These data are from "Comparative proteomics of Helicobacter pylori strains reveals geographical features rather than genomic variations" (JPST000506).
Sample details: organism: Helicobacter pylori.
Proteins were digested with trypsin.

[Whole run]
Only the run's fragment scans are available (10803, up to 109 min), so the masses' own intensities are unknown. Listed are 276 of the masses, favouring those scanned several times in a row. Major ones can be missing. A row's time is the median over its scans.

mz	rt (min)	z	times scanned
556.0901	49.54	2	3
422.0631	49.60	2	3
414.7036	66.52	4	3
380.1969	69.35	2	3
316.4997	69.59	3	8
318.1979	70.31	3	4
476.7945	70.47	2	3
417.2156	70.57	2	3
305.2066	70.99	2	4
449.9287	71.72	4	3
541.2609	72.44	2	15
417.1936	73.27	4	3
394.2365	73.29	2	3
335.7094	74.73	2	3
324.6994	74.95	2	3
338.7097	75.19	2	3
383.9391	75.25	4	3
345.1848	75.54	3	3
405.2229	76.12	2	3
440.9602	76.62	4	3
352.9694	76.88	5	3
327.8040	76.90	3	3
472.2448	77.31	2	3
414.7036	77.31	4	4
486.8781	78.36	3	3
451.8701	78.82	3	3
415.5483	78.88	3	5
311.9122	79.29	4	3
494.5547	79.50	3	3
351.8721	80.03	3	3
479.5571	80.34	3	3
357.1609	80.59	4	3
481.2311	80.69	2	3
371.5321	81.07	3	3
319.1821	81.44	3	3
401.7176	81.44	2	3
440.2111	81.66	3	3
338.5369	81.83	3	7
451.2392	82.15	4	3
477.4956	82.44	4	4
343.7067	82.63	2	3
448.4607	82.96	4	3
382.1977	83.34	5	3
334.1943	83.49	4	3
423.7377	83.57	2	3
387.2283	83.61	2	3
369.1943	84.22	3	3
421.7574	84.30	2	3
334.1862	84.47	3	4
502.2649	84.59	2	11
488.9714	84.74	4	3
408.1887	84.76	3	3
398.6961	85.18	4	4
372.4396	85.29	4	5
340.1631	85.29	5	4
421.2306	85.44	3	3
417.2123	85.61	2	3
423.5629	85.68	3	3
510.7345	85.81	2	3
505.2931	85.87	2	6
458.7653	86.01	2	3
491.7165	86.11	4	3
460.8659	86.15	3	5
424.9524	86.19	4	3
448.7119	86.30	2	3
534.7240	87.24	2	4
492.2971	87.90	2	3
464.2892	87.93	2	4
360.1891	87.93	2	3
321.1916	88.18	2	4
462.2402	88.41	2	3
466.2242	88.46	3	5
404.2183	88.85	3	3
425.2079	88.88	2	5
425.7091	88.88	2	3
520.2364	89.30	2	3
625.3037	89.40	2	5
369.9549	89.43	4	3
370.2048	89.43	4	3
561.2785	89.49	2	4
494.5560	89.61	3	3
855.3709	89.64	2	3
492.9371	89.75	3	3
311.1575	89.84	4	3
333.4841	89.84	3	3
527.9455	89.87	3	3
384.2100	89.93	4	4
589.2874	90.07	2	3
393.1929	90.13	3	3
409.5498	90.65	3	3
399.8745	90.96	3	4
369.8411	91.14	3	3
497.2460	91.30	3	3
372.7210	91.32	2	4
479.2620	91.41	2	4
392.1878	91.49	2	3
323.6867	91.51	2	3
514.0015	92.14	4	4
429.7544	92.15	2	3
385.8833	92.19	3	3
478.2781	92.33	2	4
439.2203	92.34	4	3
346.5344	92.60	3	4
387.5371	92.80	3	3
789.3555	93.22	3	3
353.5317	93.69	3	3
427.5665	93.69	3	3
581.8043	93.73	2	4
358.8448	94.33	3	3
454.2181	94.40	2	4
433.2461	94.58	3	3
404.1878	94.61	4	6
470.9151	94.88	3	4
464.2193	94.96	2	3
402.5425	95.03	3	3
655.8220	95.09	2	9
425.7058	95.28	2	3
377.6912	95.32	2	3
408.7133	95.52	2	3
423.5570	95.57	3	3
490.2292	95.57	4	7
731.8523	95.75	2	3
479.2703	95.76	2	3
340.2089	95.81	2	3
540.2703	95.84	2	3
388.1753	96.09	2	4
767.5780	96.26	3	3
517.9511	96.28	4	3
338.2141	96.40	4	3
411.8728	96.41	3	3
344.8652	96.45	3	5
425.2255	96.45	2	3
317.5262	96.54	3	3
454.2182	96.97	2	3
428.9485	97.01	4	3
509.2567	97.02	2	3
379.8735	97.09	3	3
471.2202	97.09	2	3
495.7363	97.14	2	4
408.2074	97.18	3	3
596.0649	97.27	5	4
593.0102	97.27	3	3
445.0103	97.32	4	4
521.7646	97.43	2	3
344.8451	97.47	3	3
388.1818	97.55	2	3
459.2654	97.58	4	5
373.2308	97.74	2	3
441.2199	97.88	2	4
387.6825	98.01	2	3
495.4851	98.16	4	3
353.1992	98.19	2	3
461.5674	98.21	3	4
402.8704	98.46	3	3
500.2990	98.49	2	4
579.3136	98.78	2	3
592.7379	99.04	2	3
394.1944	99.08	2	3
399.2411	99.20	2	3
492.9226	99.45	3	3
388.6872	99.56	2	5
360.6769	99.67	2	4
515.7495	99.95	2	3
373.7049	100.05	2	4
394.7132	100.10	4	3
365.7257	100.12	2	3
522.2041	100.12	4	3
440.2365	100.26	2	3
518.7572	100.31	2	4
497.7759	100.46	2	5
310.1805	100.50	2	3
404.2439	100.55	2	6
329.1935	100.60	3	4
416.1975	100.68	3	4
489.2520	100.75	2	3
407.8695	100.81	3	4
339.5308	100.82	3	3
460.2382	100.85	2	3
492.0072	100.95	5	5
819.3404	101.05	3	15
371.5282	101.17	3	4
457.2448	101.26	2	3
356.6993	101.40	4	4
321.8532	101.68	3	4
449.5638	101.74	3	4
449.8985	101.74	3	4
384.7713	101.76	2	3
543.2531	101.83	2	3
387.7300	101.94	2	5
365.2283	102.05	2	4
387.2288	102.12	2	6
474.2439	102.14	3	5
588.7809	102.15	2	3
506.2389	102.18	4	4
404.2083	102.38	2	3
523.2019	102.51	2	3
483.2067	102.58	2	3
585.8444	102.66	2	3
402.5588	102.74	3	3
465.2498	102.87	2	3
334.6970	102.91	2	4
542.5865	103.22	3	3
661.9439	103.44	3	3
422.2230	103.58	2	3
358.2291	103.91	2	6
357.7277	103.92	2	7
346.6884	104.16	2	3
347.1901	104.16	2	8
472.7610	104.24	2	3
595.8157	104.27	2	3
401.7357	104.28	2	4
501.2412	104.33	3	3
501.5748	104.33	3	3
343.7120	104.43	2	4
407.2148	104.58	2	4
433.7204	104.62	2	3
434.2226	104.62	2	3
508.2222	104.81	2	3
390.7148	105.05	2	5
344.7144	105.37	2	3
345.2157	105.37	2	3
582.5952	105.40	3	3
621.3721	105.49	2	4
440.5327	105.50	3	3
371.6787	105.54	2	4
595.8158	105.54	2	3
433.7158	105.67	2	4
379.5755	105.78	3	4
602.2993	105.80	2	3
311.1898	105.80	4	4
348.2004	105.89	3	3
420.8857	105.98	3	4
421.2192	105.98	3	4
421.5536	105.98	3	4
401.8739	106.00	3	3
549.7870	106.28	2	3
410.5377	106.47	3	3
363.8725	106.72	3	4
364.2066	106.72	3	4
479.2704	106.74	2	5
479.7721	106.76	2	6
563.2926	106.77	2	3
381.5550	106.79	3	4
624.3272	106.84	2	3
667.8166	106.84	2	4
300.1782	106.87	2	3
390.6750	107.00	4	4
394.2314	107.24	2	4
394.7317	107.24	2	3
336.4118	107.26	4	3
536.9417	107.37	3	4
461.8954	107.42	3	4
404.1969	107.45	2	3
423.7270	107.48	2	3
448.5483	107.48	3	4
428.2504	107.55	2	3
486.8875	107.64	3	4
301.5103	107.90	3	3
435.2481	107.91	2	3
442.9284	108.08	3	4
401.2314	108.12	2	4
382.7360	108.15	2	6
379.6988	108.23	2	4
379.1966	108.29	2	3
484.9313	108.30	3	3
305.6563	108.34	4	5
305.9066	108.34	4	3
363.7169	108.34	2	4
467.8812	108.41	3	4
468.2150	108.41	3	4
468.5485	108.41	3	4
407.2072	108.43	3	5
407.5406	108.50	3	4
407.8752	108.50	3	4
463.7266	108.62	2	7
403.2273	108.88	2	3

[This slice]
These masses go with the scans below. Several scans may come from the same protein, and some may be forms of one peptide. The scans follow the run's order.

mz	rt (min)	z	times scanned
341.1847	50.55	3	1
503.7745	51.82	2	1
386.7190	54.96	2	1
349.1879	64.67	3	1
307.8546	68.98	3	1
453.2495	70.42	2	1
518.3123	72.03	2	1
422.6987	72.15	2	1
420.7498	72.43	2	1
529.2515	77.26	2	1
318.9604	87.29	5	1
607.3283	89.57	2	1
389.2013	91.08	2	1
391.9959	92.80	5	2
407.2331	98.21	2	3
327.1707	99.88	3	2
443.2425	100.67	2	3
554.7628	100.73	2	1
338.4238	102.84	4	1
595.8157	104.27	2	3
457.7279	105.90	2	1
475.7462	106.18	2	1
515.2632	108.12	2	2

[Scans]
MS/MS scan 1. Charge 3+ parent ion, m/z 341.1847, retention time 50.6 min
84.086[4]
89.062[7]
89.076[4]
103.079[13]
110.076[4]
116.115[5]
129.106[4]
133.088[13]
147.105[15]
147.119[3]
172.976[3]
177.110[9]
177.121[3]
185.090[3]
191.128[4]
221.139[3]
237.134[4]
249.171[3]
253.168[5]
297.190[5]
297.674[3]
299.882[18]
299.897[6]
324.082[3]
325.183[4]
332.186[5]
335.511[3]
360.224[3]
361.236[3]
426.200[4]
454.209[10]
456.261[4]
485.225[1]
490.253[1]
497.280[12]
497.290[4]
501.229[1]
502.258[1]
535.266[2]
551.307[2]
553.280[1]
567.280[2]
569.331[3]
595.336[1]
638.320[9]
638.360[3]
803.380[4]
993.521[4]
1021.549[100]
Proposed sequence: not identified

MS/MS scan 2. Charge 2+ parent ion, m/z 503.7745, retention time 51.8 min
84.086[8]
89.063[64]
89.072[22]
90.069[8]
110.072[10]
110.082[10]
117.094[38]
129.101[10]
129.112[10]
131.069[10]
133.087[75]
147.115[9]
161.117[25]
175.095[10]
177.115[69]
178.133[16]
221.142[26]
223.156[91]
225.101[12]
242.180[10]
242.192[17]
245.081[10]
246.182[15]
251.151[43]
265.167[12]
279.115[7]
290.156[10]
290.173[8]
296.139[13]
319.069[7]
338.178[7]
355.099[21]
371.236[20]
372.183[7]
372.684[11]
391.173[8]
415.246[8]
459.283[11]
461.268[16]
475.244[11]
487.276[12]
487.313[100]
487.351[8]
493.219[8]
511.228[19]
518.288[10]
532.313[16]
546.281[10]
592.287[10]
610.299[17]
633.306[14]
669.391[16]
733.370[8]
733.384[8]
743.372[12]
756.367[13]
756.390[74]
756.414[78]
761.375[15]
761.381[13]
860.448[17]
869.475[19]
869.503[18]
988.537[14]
Proposed sequence: HISHASQVK - 99%
Annotated peaks:
110.07: immonium H
129.10: y1-H2O+
147.12: y1+
223.16: a2+
246.18: y2+
251.15: b2+
296.14: SHA internal
338.18: b3+
372.18: b7-H2O++
461.27: y4+
475.24: b4+
518.29: a5+
532.31: y5+
546.28: b5+
633.31: b6+
743.37: b7-H2O+
756.39: y7+
761.38: b7+
860.45: b8+
869.48: y8+

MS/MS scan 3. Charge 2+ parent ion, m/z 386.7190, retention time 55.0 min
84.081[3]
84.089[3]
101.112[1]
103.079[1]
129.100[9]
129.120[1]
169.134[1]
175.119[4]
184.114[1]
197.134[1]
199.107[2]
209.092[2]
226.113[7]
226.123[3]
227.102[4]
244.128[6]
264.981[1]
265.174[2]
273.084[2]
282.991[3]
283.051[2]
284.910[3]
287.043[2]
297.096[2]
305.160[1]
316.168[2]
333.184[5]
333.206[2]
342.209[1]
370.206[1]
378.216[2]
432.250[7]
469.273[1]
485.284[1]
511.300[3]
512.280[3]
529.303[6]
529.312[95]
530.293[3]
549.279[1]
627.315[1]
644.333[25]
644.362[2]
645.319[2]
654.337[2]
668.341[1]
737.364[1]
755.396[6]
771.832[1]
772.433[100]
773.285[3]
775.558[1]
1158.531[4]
Proposed sequence: KDPVGTR - 99%
Annotated peaks:
84.08: immonium K-NH3
175.12: y1+
226.12: b2-H2O+
227.10: b2-NH3+
244.13: b2+
333.18: y3+
432.25: y4+
511.30: y5-H2O+
512.28: y5-NH3+
529.31: y5+
627.32: y6-NH3+
644.33: y6+
772.43: prec+

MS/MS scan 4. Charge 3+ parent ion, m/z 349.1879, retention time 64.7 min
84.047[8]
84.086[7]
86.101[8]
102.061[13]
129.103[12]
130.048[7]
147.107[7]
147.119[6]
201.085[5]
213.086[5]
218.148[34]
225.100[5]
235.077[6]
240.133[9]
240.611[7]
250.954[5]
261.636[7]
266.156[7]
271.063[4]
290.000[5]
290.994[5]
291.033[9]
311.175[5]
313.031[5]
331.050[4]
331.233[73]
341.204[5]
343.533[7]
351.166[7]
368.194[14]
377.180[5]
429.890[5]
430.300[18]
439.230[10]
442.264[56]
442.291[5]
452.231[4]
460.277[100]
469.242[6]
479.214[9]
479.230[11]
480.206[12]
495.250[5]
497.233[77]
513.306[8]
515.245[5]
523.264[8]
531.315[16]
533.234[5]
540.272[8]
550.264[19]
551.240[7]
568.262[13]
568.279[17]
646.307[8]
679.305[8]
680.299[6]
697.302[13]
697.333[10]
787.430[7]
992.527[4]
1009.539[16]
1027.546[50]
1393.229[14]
Proposed sequence: EKQEAELAK - 99%
Annotated peaks:
129.10: y1-H2O+
201.09: EA internal
218.15: y2+
240.13: b2-H2O+
266.16: y5++
331.23: y3+
368.19: b3-H2O+
442.26: y4-H2O+
460.28: y4+
497.23: b4-H2O+
513.31: y5-H2O+
515.25: b4+
531.32: y5+
568.28: b5-H2O+
697.30: b6-H2O+

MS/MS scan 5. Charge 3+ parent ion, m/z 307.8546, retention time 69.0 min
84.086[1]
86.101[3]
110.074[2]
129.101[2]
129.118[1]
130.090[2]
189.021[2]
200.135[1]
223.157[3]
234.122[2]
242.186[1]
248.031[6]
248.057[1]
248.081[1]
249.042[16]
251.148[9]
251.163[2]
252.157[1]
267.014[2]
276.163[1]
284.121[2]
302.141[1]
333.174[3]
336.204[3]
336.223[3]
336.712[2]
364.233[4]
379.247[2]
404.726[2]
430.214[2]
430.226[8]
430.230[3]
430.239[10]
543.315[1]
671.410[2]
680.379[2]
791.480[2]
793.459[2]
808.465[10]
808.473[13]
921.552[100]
Proposed sequence: LHLKPGEK - 99%
Annotated peaks:
110.07: immonium H
129.10: y1-H2O+
223.16: a2+
251.15: b2+
333.17: y3+
336.20: y6++
364.23: b3+
430.23: y4+
671.41: y6+
808.47: y7+
921.55: prec+

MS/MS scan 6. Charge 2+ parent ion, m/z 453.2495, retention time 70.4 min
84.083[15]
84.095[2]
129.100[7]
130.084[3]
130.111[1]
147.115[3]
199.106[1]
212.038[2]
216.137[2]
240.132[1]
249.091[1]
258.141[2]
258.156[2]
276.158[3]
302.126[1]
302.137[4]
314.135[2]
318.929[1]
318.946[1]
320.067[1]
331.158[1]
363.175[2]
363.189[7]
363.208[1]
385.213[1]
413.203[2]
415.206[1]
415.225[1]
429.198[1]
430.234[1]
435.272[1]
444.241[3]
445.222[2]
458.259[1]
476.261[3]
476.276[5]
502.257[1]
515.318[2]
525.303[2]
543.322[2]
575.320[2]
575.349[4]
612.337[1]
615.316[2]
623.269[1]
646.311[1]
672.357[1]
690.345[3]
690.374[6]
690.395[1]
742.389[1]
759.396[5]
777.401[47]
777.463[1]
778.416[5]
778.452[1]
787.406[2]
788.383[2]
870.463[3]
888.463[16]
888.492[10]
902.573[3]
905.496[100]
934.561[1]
Proposed sequence: KSDVLSEK - 99%
Annotated peaks:
147.12: y1+
216.14: b2+
276.16: y2+
302.14: SDV internal
314.14: b3-NH3+
363.19: y3+
413.20: b4-NH3+
415.23: SDVL internal
430.23: b4+
458.26: y4-H2O+
476.28: y4+
525.30: b5-H2O+
543.32: b5+
575.35: y5+
612.34: b6-H2O+
672.36: y6-H2O+
690.37: y6+
759.40: b7+
777.40: y7+

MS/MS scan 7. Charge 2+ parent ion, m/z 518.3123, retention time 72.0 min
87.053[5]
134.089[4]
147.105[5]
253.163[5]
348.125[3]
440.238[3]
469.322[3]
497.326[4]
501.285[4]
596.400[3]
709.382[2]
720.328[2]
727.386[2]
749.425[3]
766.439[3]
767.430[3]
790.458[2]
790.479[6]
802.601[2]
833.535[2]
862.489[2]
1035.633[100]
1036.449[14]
Proposed sequence: LRGGIVH(cam)AR - 40%
Annotated peaks:
253.16: b2-NH3+
440.24: y3+
497.33: b5+
596.40: b6+
749.43: y7-NH3+
766.44: y7+
790.48: b7+
1035.63: prec+

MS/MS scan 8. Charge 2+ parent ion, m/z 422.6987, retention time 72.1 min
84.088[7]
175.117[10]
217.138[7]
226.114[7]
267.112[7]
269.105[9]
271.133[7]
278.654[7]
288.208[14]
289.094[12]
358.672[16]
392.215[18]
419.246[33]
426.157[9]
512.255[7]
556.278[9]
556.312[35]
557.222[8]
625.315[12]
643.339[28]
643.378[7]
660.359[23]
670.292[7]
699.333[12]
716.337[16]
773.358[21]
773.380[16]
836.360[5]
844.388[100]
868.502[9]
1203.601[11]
Proposed sequence: AGC(cam)HMIR - 99%
Annotated peaks:
175.12: y1+
278.65: y4++
288.21: y2+
289.09: b3+
358.67: y5++
419.25: y3+
426.16: b4+
556.31: y4+
670.29: b6+
716.34: y5+
773.36: y6+

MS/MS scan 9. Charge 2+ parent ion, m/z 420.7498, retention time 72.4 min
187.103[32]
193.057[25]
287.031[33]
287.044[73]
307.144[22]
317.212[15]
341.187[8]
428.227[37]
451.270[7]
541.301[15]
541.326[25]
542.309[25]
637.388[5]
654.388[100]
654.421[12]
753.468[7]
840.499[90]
Proposed sequence: SVIISHGK - 99%
Annotated peaks:
187.10: b2+
341.19: y3+
428.23: y4+
541.30: y5+
654.39: y6+
753.47: y7+

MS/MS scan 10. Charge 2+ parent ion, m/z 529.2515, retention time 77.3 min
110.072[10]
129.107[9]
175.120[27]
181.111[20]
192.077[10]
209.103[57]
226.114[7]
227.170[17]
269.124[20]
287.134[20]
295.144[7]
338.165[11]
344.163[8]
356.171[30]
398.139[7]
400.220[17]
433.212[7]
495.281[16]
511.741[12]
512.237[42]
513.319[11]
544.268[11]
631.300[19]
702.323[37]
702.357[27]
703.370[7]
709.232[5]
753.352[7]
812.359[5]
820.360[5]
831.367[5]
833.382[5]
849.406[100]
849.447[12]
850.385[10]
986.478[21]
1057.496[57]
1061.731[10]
Proposed sequence: AHFASTMHR - 99%
Annotated peaks:
110.07: immonium H
175.12: y1+
181.11: a2+
209.10: b2+
338.17: b3-H2O+
356.17: b3+
544.27: y4+
631.30: y5+
702.32: y6+
849.41: y7+
986.48: y8+
1057.50: prec+

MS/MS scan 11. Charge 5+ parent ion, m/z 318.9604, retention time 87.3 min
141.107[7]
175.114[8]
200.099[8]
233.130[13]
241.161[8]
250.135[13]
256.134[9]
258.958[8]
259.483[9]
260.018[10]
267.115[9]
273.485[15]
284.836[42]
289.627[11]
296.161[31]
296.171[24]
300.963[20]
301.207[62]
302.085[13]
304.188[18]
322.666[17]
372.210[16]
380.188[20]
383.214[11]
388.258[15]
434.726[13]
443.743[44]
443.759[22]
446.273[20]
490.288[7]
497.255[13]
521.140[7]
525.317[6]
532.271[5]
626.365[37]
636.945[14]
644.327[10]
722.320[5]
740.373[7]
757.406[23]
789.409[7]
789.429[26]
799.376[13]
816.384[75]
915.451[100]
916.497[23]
Proposed sequence: no confident match

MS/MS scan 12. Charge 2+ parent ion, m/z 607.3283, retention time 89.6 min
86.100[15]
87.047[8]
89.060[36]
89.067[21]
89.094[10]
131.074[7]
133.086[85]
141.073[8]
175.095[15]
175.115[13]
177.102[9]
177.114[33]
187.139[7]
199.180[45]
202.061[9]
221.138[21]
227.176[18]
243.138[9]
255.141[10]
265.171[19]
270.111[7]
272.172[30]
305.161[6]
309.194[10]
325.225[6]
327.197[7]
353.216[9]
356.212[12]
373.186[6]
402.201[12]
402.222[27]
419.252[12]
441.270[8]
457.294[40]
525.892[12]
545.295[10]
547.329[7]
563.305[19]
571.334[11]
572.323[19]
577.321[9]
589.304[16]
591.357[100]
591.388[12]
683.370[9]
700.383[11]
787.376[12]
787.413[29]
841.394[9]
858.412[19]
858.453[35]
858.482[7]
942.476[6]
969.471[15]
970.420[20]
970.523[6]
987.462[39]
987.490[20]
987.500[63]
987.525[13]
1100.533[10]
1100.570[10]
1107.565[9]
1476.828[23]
Proposed sequence: LLEASQDGKPR - 99%
Annotated peaks:
199.18: a2+
227.18: b2+
255.14: y2-NH3+
272.17: y2+
356.21: b3+
457.29: y4+
572.32: y5+
700.38: y6+
787.41: y7+
858.45: y8+
942.48: b9+
969.47: y9-H2O+
987.49: y9+
1100.57: y10+

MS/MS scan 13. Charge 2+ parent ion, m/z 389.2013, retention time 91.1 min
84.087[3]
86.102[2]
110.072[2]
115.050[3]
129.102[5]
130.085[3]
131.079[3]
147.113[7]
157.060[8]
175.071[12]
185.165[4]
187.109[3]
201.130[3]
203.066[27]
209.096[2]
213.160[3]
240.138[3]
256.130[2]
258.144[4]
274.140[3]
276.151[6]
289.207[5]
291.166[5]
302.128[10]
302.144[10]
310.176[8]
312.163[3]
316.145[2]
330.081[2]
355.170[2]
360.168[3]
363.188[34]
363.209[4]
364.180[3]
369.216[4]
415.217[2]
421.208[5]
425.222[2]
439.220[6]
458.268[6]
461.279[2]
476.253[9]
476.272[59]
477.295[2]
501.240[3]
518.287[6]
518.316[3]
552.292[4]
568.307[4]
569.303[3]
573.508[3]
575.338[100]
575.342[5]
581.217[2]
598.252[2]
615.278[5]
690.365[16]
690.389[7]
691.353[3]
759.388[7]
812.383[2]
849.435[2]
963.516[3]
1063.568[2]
Relative to scan 6, this peptide measures about 128.10 Da lighter. Recurring here: scan 6's y1+, y2+, y3+, y4+, y5+ and y6+. Shifted by that mass: scan 6's b5+ to 415.22 (b4+ here).
Proposed sequence: SDVLSEK - 99%
Annotated peaks:
129.10: y1-H2O+
130.09: y1-NH3+
147.11: y1+
175.07: a2+
185.17: VL-CO internal
203.07: b2+
213.16: VL internal
258.14: y2-H2O+
274.14: a3+
276.15: y2+
363.19: y3+
415.22: b4+
476.27: y4+
575.34: y5+
690.37: y6+

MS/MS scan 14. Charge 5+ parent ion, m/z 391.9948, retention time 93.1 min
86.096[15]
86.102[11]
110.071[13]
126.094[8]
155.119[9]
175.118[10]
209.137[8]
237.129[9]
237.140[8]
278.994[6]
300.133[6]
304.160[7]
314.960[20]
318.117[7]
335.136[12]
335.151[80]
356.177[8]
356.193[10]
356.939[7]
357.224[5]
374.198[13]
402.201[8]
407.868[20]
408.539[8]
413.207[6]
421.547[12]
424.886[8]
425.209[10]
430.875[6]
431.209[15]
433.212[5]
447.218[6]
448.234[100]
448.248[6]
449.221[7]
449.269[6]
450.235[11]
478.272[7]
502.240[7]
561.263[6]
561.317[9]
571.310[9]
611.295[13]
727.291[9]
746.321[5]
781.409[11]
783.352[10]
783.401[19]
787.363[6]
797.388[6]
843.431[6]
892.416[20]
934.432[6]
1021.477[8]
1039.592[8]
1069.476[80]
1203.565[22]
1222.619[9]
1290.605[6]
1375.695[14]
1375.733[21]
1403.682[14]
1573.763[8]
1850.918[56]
Proposed sequence: no peptide assigned

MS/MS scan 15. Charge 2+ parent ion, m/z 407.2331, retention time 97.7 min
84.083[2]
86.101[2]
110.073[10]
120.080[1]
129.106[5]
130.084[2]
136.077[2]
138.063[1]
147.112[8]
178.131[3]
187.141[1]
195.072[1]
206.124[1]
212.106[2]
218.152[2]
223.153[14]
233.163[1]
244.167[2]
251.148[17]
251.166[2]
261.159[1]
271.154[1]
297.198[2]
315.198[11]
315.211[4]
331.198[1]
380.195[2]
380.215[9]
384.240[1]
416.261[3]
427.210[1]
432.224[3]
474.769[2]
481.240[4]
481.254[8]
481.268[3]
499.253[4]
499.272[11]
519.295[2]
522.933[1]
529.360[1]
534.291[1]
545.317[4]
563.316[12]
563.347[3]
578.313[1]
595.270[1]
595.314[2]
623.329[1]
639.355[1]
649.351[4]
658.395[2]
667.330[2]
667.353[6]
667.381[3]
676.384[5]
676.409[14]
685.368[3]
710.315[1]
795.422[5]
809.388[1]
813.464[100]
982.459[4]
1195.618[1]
Proposed sequence: HLFTPAK - 98%
Annotated peaks:
110.07: immonium H
120.08: immonium F
130.08: y1-NH3+
147.11: y1+
218.15: y2+
223.15: a2+
233.16: LF-CO internal
251.15: b2+
261.16: LF internal
315.20: y3+
380.22: b3-H2O+
481.25: b4-H2O+
499.27: b4+
545.32: y5-H2O+
563.32: y5+
578.31: b5-H2O+
639.36: a6+
649.35: b6-H2O+
658.40: y6-H2O+
667.35: b6+
676.41: y6+

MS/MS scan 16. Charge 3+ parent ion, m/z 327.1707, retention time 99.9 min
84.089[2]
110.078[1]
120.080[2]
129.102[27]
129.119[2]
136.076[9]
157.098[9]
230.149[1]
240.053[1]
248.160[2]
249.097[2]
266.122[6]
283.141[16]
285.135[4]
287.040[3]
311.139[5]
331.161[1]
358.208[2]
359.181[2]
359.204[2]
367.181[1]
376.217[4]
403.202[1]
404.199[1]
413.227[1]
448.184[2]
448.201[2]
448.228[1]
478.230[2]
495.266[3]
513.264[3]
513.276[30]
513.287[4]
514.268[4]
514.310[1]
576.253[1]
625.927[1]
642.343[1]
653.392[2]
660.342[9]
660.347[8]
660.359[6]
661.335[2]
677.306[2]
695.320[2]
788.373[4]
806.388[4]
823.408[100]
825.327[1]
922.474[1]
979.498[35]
Proposed sequence: GVYFHQTK - 99%
Annotated peaks:
120.08: immonium F
129.10: a2+
136.08: immonium Y
157.10: b2+
230.15: y2-H2O+
248.16: y2+
266.12: HQ internal
283.14: YF-CO internal
285.14: FH internal
311.14: YF internal
358.21: y3-H2O+
376.22: y3+
403.20: y6-H2O++
448.20: YFH internal
495.27: y4-H2O+
513.28: y4+
576.25: YFHQ internal
642.34: y5-H2O+
660.35: y5+
806.39: y6-NH3+
823.41: y6+
922.47: y7+
979.50: prec+

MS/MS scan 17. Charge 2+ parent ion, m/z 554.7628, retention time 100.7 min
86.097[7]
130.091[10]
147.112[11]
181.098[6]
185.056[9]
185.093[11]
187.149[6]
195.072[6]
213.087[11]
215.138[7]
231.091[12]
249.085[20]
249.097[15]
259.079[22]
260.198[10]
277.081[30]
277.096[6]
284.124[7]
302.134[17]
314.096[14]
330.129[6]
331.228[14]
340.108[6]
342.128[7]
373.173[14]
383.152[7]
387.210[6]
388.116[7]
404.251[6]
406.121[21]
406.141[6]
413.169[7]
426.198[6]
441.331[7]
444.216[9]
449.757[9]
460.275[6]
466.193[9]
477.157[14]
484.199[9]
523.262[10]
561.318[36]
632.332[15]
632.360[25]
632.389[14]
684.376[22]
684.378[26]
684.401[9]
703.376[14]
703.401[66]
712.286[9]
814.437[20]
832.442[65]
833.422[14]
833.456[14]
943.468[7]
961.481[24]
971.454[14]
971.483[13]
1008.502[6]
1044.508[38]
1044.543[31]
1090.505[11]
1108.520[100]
Proposed sequence: M(ox)EEAATEAIK - 99%
Annotated peaks:
86.10: immonium L/I
147.11: y1+
213.09: b2-CH4SO+
259.08: b2-H2O+
260.20: y2+
277.08: b2+
284.12: ATE-H2O internal
302.13: ATE internal
330.13: EEA internal
331.23: y3+
342.13: b3-CH4SO+
373.17: EAAT internal
388.12: b3-H2O+
406.12: b3+
460.28: y4+
477.16: b4+
484.20: b5-CH4SO+
561.32: y5+
632.36: y6+
703.40: y7+
814.44: y8-H2O+
832.44: y8+
943.47: y9-H2O+
961.48: y9+
1108.52: prec+

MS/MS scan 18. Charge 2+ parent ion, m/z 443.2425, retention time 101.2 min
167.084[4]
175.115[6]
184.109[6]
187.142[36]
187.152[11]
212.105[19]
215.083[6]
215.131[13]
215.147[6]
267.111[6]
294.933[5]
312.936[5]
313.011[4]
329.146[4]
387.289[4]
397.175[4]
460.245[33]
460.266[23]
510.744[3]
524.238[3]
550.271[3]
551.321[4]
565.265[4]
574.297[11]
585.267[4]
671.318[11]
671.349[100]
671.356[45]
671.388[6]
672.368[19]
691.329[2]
Proposed sequence: TIPNPSTR - 90%
Annotated peaks:
187.14: a2+
460.25: y4+
574.30: y5+
671.35: y6+

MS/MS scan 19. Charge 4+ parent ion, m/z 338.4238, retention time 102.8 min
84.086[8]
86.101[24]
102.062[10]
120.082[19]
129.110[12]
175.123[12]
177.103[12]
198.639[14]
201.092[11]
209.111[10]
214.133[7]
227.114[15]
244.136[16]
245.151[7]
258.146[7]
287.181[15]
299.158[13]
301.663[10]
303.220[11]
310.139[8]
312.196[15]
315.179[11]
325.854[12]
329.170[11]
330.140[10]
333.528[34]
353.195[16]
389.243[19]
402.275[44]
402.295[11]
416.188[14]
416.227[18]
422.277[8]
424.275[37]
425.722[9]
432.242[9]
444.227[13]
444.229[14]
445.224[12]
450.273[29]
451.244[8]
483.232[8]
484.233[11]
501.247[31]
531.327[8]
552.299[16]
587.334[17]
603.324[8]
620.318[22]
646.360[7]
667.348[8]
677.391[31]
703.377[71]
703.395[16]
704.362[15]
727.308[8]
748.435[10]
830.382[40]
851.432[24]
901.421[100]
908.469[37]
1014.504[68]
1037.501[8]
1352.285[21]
Proposed sequence: SRAEGFGDEVKR - 99%
Annotated peaks:
120.08: immonium F
227.11: b2-NH3+
244.14: b2+
287.18: a3+
315.18: b3+
402.28: y3+
416.23: a4+
425.72: y7++
444.23: b4+
445.22: y8-H2O++
483.23: b5-H2O+
501.25: b5+
531.33: y4+
646.36: y5+
703.38: y6+

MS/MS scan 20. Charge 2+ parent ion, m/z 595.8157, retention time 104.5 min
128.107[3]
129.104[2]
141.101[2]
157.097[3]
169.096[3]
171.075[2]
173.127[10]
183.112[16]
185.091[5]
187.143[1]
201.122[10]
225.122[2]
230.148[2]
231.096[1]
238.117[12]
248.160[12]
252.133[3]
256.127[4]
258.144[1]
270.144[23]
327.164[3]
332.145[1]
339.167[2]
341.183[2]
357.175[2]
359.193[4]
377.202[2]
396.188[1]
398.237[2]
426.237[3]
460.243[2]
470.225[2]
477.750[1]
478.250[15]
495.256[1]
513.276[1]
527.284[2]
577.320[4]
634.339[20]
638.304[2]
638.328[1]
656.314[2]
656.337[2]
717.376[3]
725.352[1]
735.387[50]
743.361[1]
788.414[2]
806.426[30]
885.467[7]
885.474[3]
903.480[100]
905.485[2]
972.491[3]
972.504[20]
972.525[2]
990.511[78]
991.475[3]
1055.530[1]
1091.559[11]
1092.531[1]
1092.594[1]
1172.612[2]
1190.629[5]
Proposed sequence: VTSPATGVTETK - 99%
Annotated peaks:
129.10: y1-H2O+
141.10: PA-CO internal
157.10: GV internal
169.10: PA internal
173.13: a2+
183.11: b2-H2O+
185.09: SP internal
201.12: b2+
230.15: y2-H2O+
231.10: TE internal
238.12: SPA-H2O internal
248.16: y2+
256.13: SPA internal
258.14: TGV internal
270.14: b3-H2O+
327.16: PATG internal
332.15: TET internal
357.18: TSPA internal
359.19: y3-H2O+
377.20: y3+
426.24: PATGV internal
460.24: y4-H2O+
478.25: y4+
527.28: PATGVT internal
577.32: y5+
634.34: y6+
717.38: y7-H2O+
735.39: y7+
788.41: y8-H2O+
806.43: y8+
885.47: y9-H2O+
903.48: y9+
972.50: y10-H2O+
990.51: y10+
1091.56: y11+
1190.63: prec+

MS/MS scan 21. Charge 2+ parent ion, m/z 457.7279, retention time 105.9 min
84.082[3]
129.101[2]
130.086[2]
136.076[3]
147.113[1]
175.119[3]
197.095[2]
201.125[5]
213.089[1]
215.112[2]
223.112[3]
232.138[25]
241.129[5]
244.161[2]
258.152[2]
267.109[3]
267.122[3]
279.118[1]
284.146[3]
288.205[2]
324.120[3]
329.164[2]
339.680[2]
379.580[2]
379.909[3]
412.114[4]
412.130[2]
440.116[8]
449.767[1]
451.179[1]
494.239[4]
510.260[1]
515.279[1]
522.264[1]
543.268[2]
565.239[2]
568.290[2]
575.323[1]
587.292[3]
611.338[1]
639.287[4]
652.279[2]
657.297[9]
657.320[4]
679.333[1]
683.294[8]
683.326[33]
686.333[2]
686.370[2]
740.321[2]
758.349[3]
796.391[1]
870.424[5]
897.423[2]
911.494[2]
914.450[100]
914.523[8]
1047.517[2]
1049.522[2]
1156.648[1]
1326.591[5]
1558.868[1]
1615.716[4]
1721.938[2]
Proposed sequence: TRYFDGR - 95%
Annotated peaks:
136.08: immonium Y
175.12: y1+
215.11: y2-NH3+
232.14: y2+
241.13: b2-NH3+
258.15: b2+
494.24: y4+
568.29: b4+
639.29: y5-H2O+
657.30: y5+
683.33: b5+
740.32: b6+
914.45: prec+

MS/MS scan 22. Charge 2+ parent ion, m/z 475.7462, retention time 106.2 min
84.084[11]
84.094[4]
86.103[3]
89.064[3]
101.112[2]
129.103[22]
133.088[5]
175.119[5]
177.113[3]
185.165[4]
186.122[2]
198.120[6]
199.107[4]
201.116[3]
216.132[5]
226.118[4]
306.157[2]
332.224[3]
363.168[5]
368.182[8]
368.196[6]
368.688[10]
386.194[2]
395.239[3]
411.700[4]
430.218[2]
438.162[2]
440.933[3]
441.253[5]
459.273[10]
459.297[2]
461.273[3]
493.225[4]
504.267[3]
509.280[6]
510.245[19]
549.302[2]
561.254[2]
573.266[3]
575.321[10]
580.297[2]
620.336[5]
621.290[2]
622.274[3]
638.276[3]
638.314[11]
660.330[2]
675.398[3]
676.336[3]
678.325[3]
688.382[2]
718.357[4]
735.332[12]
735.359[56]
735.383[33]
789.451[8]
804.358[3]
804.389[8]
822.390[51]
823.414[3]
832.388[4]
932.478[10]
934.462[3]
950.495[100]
Proposed sequence: KSPQFGMR - 99%
Annotated peaks:
175.12: y1+
199.11: b2-NH3+
216.13: b2+
306.16: y2+
368.18: y6++
411.70: y7++
441.25: b4+
493.23: y4-NH3+
510.25: y4+
621.29: y5-NH3+
638.31: y5+
735.36: y6+
804.39: y7-H2O+
822.39: y7+

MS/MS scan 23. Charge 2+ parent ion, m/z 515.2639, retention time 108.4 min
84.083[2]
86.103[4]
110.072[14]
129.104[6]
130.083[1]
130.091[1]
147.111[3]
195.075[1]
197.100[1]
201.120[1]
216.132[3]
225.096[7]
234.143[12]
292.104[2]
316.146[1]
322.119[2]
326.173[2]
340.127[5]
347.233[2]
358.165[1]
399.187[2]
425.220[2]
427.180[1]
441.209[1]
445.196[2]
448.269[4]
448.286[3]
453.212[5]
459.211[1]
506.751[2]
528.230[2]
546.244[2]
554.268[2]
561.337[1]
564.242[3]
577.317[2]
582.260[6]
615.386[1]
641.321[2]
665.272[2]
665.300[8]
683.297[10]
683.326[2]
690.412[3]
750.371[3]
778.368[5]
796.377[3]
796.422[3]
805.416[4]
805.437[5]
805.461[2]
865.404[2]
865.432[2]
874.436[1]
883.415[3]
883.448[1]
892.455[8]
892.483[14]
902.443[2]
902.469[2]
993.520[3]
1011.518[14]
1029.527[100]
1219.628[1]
Proposed sequence: HSDLETLSK - 99%
Annotated peaks:
110.07: immonium H
129.10: y1-H2O+
147.11: y1+
197.10: a2+
216.13: y2-H2O+
225.10: b2+
234.14: y2+
322.12: b3-H2O+
340.13: b3+
347.23: y3+
448.27: y4+
453.21: b4+
459.21: DLET internal
506.75: prec-NH3++
564.24: b5-H2O+
577.32: y5+
582.26: b5+
665.30: b6-H2O+
683.30: b6+
690.41: y6+
778.37: b7-H2O+
796.38: b7+
805.44: y7+
865.40: b8-H2O+
874.44: y8-H2O+
883.42: b8+
892.46: y8+

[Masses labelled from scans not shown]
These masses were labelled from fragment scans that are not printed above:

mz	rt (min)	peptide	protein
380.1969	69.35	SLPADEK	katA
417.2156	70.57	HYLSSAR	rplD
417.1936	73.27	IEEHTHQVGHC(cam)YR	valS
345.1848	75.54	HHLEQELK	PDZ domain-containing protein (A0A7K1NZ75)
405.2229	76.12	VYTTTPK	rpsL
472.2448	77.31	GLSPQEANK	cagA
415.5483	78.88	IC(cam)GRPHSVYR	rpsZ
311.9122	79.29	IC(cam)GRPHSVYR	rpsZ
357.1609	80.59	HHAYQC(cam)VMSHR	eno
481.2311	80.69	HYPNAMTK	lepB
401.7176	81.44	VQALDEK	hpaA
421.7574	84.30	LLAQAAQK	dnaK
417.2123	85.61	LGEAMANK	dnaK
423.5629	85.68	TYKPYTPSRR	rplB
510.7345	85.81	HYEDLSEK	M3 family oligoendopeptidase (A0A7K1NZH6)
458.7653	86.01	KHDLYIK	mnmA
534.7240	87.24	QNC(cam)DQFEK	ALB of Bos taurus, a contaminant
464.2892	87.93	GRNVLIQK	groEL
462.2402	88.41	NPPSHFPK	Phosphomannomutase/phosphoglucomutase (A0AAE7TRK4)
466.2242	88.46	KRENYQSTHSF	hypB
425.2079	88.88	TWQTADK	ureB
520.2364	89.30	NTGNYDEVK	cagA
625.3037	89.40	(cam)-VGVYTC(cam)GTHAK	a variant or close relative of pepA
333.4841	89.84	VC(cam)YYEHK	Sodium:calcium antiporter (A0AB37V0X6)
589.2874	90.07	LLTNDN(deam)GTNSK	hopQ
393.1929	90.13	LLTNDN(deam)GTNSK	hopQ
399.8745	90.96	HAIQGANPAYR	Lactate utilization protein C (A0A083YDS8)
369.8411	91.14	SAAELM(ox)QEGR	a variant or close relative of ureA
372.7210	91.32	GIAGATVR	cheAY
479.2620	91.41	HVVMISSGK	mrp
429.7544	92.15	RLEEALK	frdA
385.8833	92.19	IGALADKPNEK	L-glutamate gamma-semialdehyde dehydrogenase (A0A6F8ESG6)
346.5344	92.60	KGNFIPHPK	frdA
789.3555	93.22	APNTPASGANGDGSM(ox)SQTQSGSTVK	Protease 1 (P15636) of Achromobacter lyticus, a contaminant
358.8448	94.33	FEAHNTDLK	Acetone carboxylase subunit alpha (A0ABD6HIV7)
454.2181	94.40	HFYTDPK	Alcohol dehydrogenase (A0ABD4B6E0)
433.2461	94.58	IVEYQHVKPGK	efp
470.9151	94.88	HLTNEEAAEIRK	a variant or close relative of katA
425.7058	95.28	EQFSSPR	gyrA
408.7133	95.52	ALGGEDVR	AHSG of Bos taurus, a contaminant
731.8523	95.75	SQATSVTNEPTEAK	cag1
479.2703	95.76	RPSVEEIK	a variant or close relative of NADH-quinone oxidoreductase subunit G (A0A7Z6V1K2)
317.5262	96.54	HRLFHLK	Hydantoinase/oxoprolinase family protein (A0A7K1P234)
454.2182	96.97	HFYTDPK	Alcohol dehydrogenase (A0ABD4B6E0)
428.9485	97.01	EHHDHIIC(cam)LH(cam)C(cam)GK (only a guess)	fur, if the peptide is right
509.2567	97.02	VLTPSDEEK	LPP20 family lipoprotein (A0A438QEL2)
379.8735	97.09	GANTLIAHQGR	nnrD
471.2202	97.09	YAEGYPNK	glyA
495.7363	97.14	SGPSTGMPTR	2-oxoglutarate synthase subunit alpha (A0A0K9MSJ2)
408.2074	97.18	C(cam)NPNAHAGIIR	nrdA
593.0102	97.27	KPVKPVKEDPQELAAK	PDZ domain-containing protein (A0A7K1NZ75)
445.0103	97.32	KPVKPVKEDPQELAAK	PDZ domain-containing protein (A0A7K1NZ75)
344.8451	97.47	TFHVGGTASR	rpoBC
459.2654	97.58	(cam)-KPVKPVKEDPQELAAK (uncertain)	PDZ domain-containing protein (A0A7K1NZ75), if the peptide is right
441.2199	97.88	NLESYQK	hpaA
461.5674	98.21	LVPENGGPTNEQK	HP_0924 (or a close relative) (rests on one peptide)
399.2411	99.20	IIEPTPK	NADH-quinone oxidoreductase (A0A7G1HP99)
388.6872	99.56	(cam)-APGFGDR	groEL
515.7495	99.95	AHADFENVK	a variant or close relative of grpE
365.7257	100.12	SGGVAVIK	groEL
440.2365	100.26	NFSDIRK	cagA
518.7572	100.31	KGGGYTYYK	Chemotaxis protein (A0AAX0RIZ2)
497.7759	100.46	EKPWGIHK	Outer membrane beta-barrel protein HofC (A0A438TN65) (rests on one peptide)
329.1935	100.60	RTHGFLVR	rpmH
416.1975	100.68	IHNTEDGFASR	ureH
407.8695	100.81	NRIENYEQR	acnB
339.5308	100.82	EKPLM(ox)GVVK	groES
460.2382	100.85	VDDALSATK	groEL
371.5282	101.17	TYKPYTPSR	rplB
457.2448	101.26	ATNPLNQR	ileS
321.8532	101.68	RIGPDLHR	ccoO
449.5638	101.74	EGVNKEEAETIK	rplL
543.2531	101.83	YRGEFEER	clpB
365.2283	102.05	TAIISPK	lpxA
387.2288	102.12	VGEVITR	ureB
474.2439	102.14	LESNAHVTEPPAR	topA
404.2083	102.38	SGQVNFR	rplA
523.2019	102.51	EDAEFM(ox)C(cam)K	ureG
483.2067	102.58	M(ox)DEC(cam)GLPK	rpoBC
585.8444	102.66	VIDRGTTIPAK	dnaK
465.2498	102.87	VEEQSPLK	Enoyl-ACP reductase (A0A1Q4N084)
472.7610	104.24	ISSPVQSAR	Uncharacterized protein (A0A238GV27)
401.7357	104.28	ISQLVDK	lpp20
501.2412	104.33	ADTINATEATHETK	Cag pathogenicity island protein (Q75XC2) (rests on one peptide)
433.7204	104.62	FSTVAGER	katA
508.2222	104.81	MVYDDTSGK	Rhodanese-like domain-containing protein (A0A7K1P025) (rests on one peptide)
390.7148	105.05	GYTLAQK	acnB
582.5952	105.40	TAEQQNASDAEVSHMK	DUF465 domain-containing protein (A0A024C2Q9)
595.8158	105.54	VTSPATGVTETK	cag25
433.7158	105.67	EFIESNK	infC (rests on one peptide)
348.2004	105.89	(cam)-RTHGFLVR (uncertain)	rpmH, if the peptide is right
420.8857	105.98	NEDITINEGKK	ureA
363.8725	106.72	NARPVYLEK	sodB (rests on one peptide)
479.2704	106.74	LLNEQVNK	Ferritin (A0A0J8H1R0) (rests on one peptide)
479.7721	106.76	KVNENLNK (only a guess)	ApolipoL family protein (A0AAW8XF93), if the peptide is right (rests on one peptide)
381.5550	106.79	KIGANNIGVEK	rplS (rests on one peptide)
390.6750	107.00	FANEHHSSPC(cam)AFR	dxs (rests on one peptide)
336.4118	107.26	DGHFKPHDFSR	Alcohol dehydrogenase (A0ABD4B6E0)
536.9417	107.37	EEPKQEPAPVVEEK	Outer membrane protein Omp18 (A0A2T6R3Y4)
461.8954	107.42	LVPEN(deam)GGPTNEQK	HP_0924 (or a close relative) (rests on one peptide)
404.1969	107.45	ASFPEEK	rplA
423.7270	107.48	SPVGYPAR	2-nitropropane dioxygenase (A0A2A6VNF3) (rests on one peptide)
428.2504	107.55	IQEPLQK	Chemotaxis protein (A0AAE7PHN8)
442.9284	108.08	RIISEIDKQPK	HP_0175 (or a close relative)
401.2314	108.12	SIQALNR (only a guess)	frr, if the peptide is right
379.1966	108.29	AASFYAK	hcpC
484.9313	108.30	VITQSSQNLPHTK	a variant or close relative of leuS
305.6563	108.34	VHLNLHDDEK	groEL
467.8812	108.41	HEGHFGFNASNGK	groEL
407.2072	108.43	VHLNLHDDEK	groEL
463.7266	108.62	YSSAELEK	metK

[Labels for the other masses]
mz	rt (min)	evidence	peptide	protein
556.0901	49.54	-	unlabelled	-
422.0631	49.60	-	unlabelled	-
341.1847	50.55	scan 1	unlabelled	-
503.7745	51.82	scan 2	HISHASQVK	Acetone carboxylase subunit alpha (A0ABD6HIV7)
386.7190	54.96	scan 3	KDPVGTR	rplN
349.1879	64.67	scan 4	EKQEAELAK	Cag pathogenicity island protein (Q75XQ7)
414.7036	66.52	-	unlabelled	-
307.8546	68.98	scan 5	LHLKPGEK	cfaS
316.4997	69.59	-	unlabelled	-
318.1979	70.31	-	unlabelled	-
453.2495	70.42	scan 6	KSDVLSEK	exbB
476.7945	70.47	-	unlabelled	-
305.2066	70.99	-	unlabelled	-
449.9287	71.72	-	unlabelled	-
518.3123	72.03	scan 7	LRGGIVH(cam)AR (only a guess)	Acetone carboxylase subunit alpha (A0ABD6HIV7), if the peptide is right
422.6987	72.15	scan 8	AGC(cam)HMIR	Acetone carboxylase subunit alpha (A0ABD6HIV7)
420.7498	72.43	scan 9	SVIISHGK	plsX
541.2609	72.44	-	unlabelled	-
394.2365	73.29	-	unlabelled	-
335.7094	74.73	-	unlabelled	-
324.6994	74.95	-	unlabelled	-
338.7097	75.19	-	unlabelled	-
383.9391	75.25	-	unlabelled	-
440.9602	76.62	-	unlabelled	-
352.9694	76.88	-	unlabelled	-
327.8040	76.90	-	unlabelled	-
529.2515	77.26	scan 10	AHFASTMHR	Outer membrane protein (A0AAE5NYF9)
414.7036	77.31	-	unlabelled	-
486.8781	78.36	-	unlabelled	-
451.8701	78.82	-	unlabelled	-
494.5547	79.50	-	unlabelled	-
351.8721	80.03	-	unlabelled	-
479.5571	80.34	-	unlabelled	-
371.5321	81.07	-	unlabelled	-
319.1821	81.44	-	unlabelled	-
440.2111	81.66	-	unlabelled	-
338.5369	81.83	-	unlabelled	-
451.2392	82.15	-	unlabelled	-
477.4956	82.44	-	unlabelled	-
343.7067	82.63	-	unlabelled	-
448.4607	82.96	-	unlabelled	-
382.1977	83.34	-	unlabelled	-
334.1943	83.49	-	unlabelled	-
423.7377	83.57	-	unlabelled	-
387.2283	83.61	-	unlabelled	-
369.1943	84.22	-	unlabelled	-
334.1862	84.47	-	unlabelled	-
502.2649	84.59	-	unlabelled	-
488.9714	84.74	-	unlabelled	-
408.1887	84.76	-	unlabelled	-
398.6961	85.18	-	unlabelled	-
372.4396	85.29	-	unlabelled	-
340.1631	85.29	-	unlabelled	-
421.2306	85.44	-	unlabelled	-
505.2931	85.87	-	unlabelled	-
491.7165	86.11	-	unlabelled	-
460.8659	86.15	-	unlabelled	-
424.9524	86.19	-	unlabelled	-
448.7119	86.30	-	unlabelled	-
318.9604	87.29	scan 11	unlabelled	-
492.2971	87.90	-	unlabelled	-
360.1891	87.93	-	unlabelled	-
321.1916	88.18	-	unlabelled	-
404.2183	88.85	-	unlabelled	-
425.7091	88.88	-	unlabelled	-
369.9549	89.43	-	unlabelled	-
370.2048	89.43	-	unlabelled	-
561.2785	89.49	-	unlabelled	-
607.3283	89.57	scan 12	LLEASQDGKPR	Flagellar hook protein FlgE (A0ABD7CCG7)
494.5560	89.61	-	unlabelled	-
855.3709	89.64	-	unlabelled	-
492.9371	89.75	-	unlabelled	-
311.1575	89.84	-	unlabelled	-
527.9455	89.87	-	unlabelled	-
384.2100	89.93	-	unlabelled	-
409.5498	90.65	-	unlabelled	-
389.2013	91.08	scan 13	SDVLSEK	exbB
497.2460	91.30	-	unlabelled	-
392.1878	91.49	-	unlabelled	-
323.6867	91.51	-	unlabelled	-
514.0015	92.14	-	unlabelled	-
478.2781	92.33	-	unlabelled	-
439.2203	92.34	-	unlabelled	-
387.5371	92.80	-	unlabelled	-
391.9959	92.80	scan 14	unlabelled	-
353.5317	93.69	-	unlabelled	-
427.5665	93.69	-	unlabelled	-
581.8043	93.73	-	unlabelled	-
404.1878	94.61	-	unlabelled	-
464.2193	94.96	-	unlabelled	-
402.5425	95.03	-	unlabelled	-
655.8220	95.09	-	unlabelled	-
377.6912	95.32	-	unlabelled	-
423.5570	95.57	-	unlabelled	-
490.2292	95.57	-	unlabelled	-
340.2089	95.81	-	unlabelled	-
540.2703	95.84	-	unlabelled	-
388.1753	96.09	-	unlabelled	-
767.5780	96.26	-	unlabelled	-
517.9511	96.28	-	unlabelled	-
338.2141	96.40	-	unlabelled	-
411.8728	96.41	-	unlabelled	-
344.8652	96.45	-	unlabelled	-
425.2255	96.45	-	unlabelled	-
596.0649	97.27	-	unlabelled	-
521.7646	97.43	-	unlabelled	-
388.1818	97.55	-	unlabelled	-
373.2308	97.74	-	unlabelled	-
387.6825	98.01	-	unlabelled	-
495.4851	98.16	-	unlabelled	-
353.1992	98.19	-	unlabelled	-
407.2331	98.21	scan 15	HLFTPAK	tgt
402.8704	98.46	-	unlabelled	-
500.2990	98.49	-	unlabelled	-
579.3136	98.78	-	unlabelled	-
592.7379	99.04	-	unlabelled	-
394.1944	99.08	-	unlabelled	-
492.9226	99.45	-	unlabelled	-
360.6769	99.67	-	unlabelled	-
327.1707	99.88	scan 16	GVYFHQTK	ABC transporter substrate-binding protein (A0ABD7CB08)
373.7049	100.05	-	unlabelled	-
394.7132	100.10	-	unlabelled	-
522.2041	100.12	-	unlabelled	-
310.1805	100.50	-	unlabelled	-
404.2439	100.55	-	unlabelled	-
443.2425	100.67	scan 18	TIPNPSTR	ABC transporter substrate-binding protein (A0ABD7CB08)
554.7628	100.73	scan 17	M(ox)EEAATEAIK	plsX
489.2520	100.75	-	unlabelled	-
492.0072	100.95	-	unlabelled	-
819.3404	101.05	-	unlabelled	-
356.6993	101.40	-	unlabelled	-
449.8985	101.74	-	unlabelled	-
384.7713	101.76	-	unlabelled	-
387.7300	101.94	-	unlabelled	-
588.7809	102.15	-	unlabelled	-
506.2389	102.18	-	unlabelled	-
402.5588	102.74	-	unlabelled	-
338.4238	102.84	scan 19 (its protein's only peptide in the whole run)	SRAEGFGDEVKR	gatA (rests on one peptide)
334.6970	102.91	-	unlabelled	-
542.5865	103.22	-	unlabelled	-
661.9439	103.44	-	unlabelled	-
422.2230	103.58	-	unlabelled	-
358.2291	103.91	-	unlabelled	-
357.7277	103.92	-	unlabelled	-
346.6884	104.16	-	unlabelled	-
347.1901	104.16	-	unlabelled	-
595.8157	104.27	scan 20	VTSPATGVTETK	cag25
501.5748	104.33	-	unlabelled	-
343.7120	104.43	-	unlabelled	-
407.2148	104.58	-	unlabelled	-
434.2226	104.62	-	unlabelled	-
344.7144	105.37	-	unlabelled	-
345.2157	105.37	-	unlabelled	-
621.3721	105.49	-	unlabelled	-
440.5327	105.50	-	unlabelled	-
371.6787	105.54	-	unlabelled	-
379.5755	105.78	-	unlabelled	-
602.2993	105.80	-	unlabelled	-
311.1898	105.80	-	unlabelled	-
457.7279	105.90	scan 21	TRYFDGR	cheV1
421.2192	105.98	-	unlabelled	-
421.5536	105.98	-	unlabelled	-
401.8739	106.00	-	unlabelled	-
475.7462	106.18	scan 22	KSPQFGMR	Uncharacterized protein (A0A086RS75)
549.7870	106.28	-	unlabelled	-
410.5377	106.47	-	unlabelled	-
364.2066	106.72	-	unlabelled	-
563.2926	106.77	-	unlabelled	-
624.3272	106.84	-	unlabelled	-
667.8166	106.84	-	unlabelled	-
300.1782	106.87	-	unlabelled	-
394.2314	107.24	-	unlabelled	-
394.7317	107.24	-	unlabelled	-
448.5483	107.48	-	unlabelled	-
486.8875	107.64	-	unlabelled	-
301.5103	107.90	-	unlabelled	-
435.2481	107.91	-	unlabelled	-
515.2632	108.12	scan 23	HSDLETLSK	a variant or close relative of cheV1
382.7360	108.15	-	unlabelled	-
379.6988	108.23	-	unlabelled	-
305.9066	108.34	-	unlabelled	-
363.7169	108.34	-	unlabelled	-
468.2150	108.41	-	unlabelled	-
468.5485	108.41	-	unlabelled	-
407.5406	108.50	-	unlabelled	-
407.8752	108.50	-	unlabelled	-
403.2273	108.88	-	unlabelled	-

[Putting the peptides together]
- Scans 2 and 8: 2 peptides of Acetone carboxylase subunit alpha (F7209_03990, A0ABD6HIV7). These scans cover residues 226-232 and 580-588 of its 765 residues. Scan 7 may belong here too.
- Scans 6 and 13: 2 peptides of Biopolymer transport protein ExbB (exbB, O25897). These scans cover residues 132-139 of its 145 residues.
- Scans 9 and 17: 2 peptides of Phosphate acyltransferase (plsX, O24993). These scans cover residues 64-73 and 286-293 of its 337 residues.
- Scans 16 and 18: 2 peptides of ABC transporter substrate-binding protein (HGK51_01530, A0ABD7CB08). These scans cover residues 115-122 and 263-270 of its 549 residues.
- Scans 21 and 23: 2 peptides of Chemotaxis protein CheV1 (cheV1, O24864) or of its close relatives.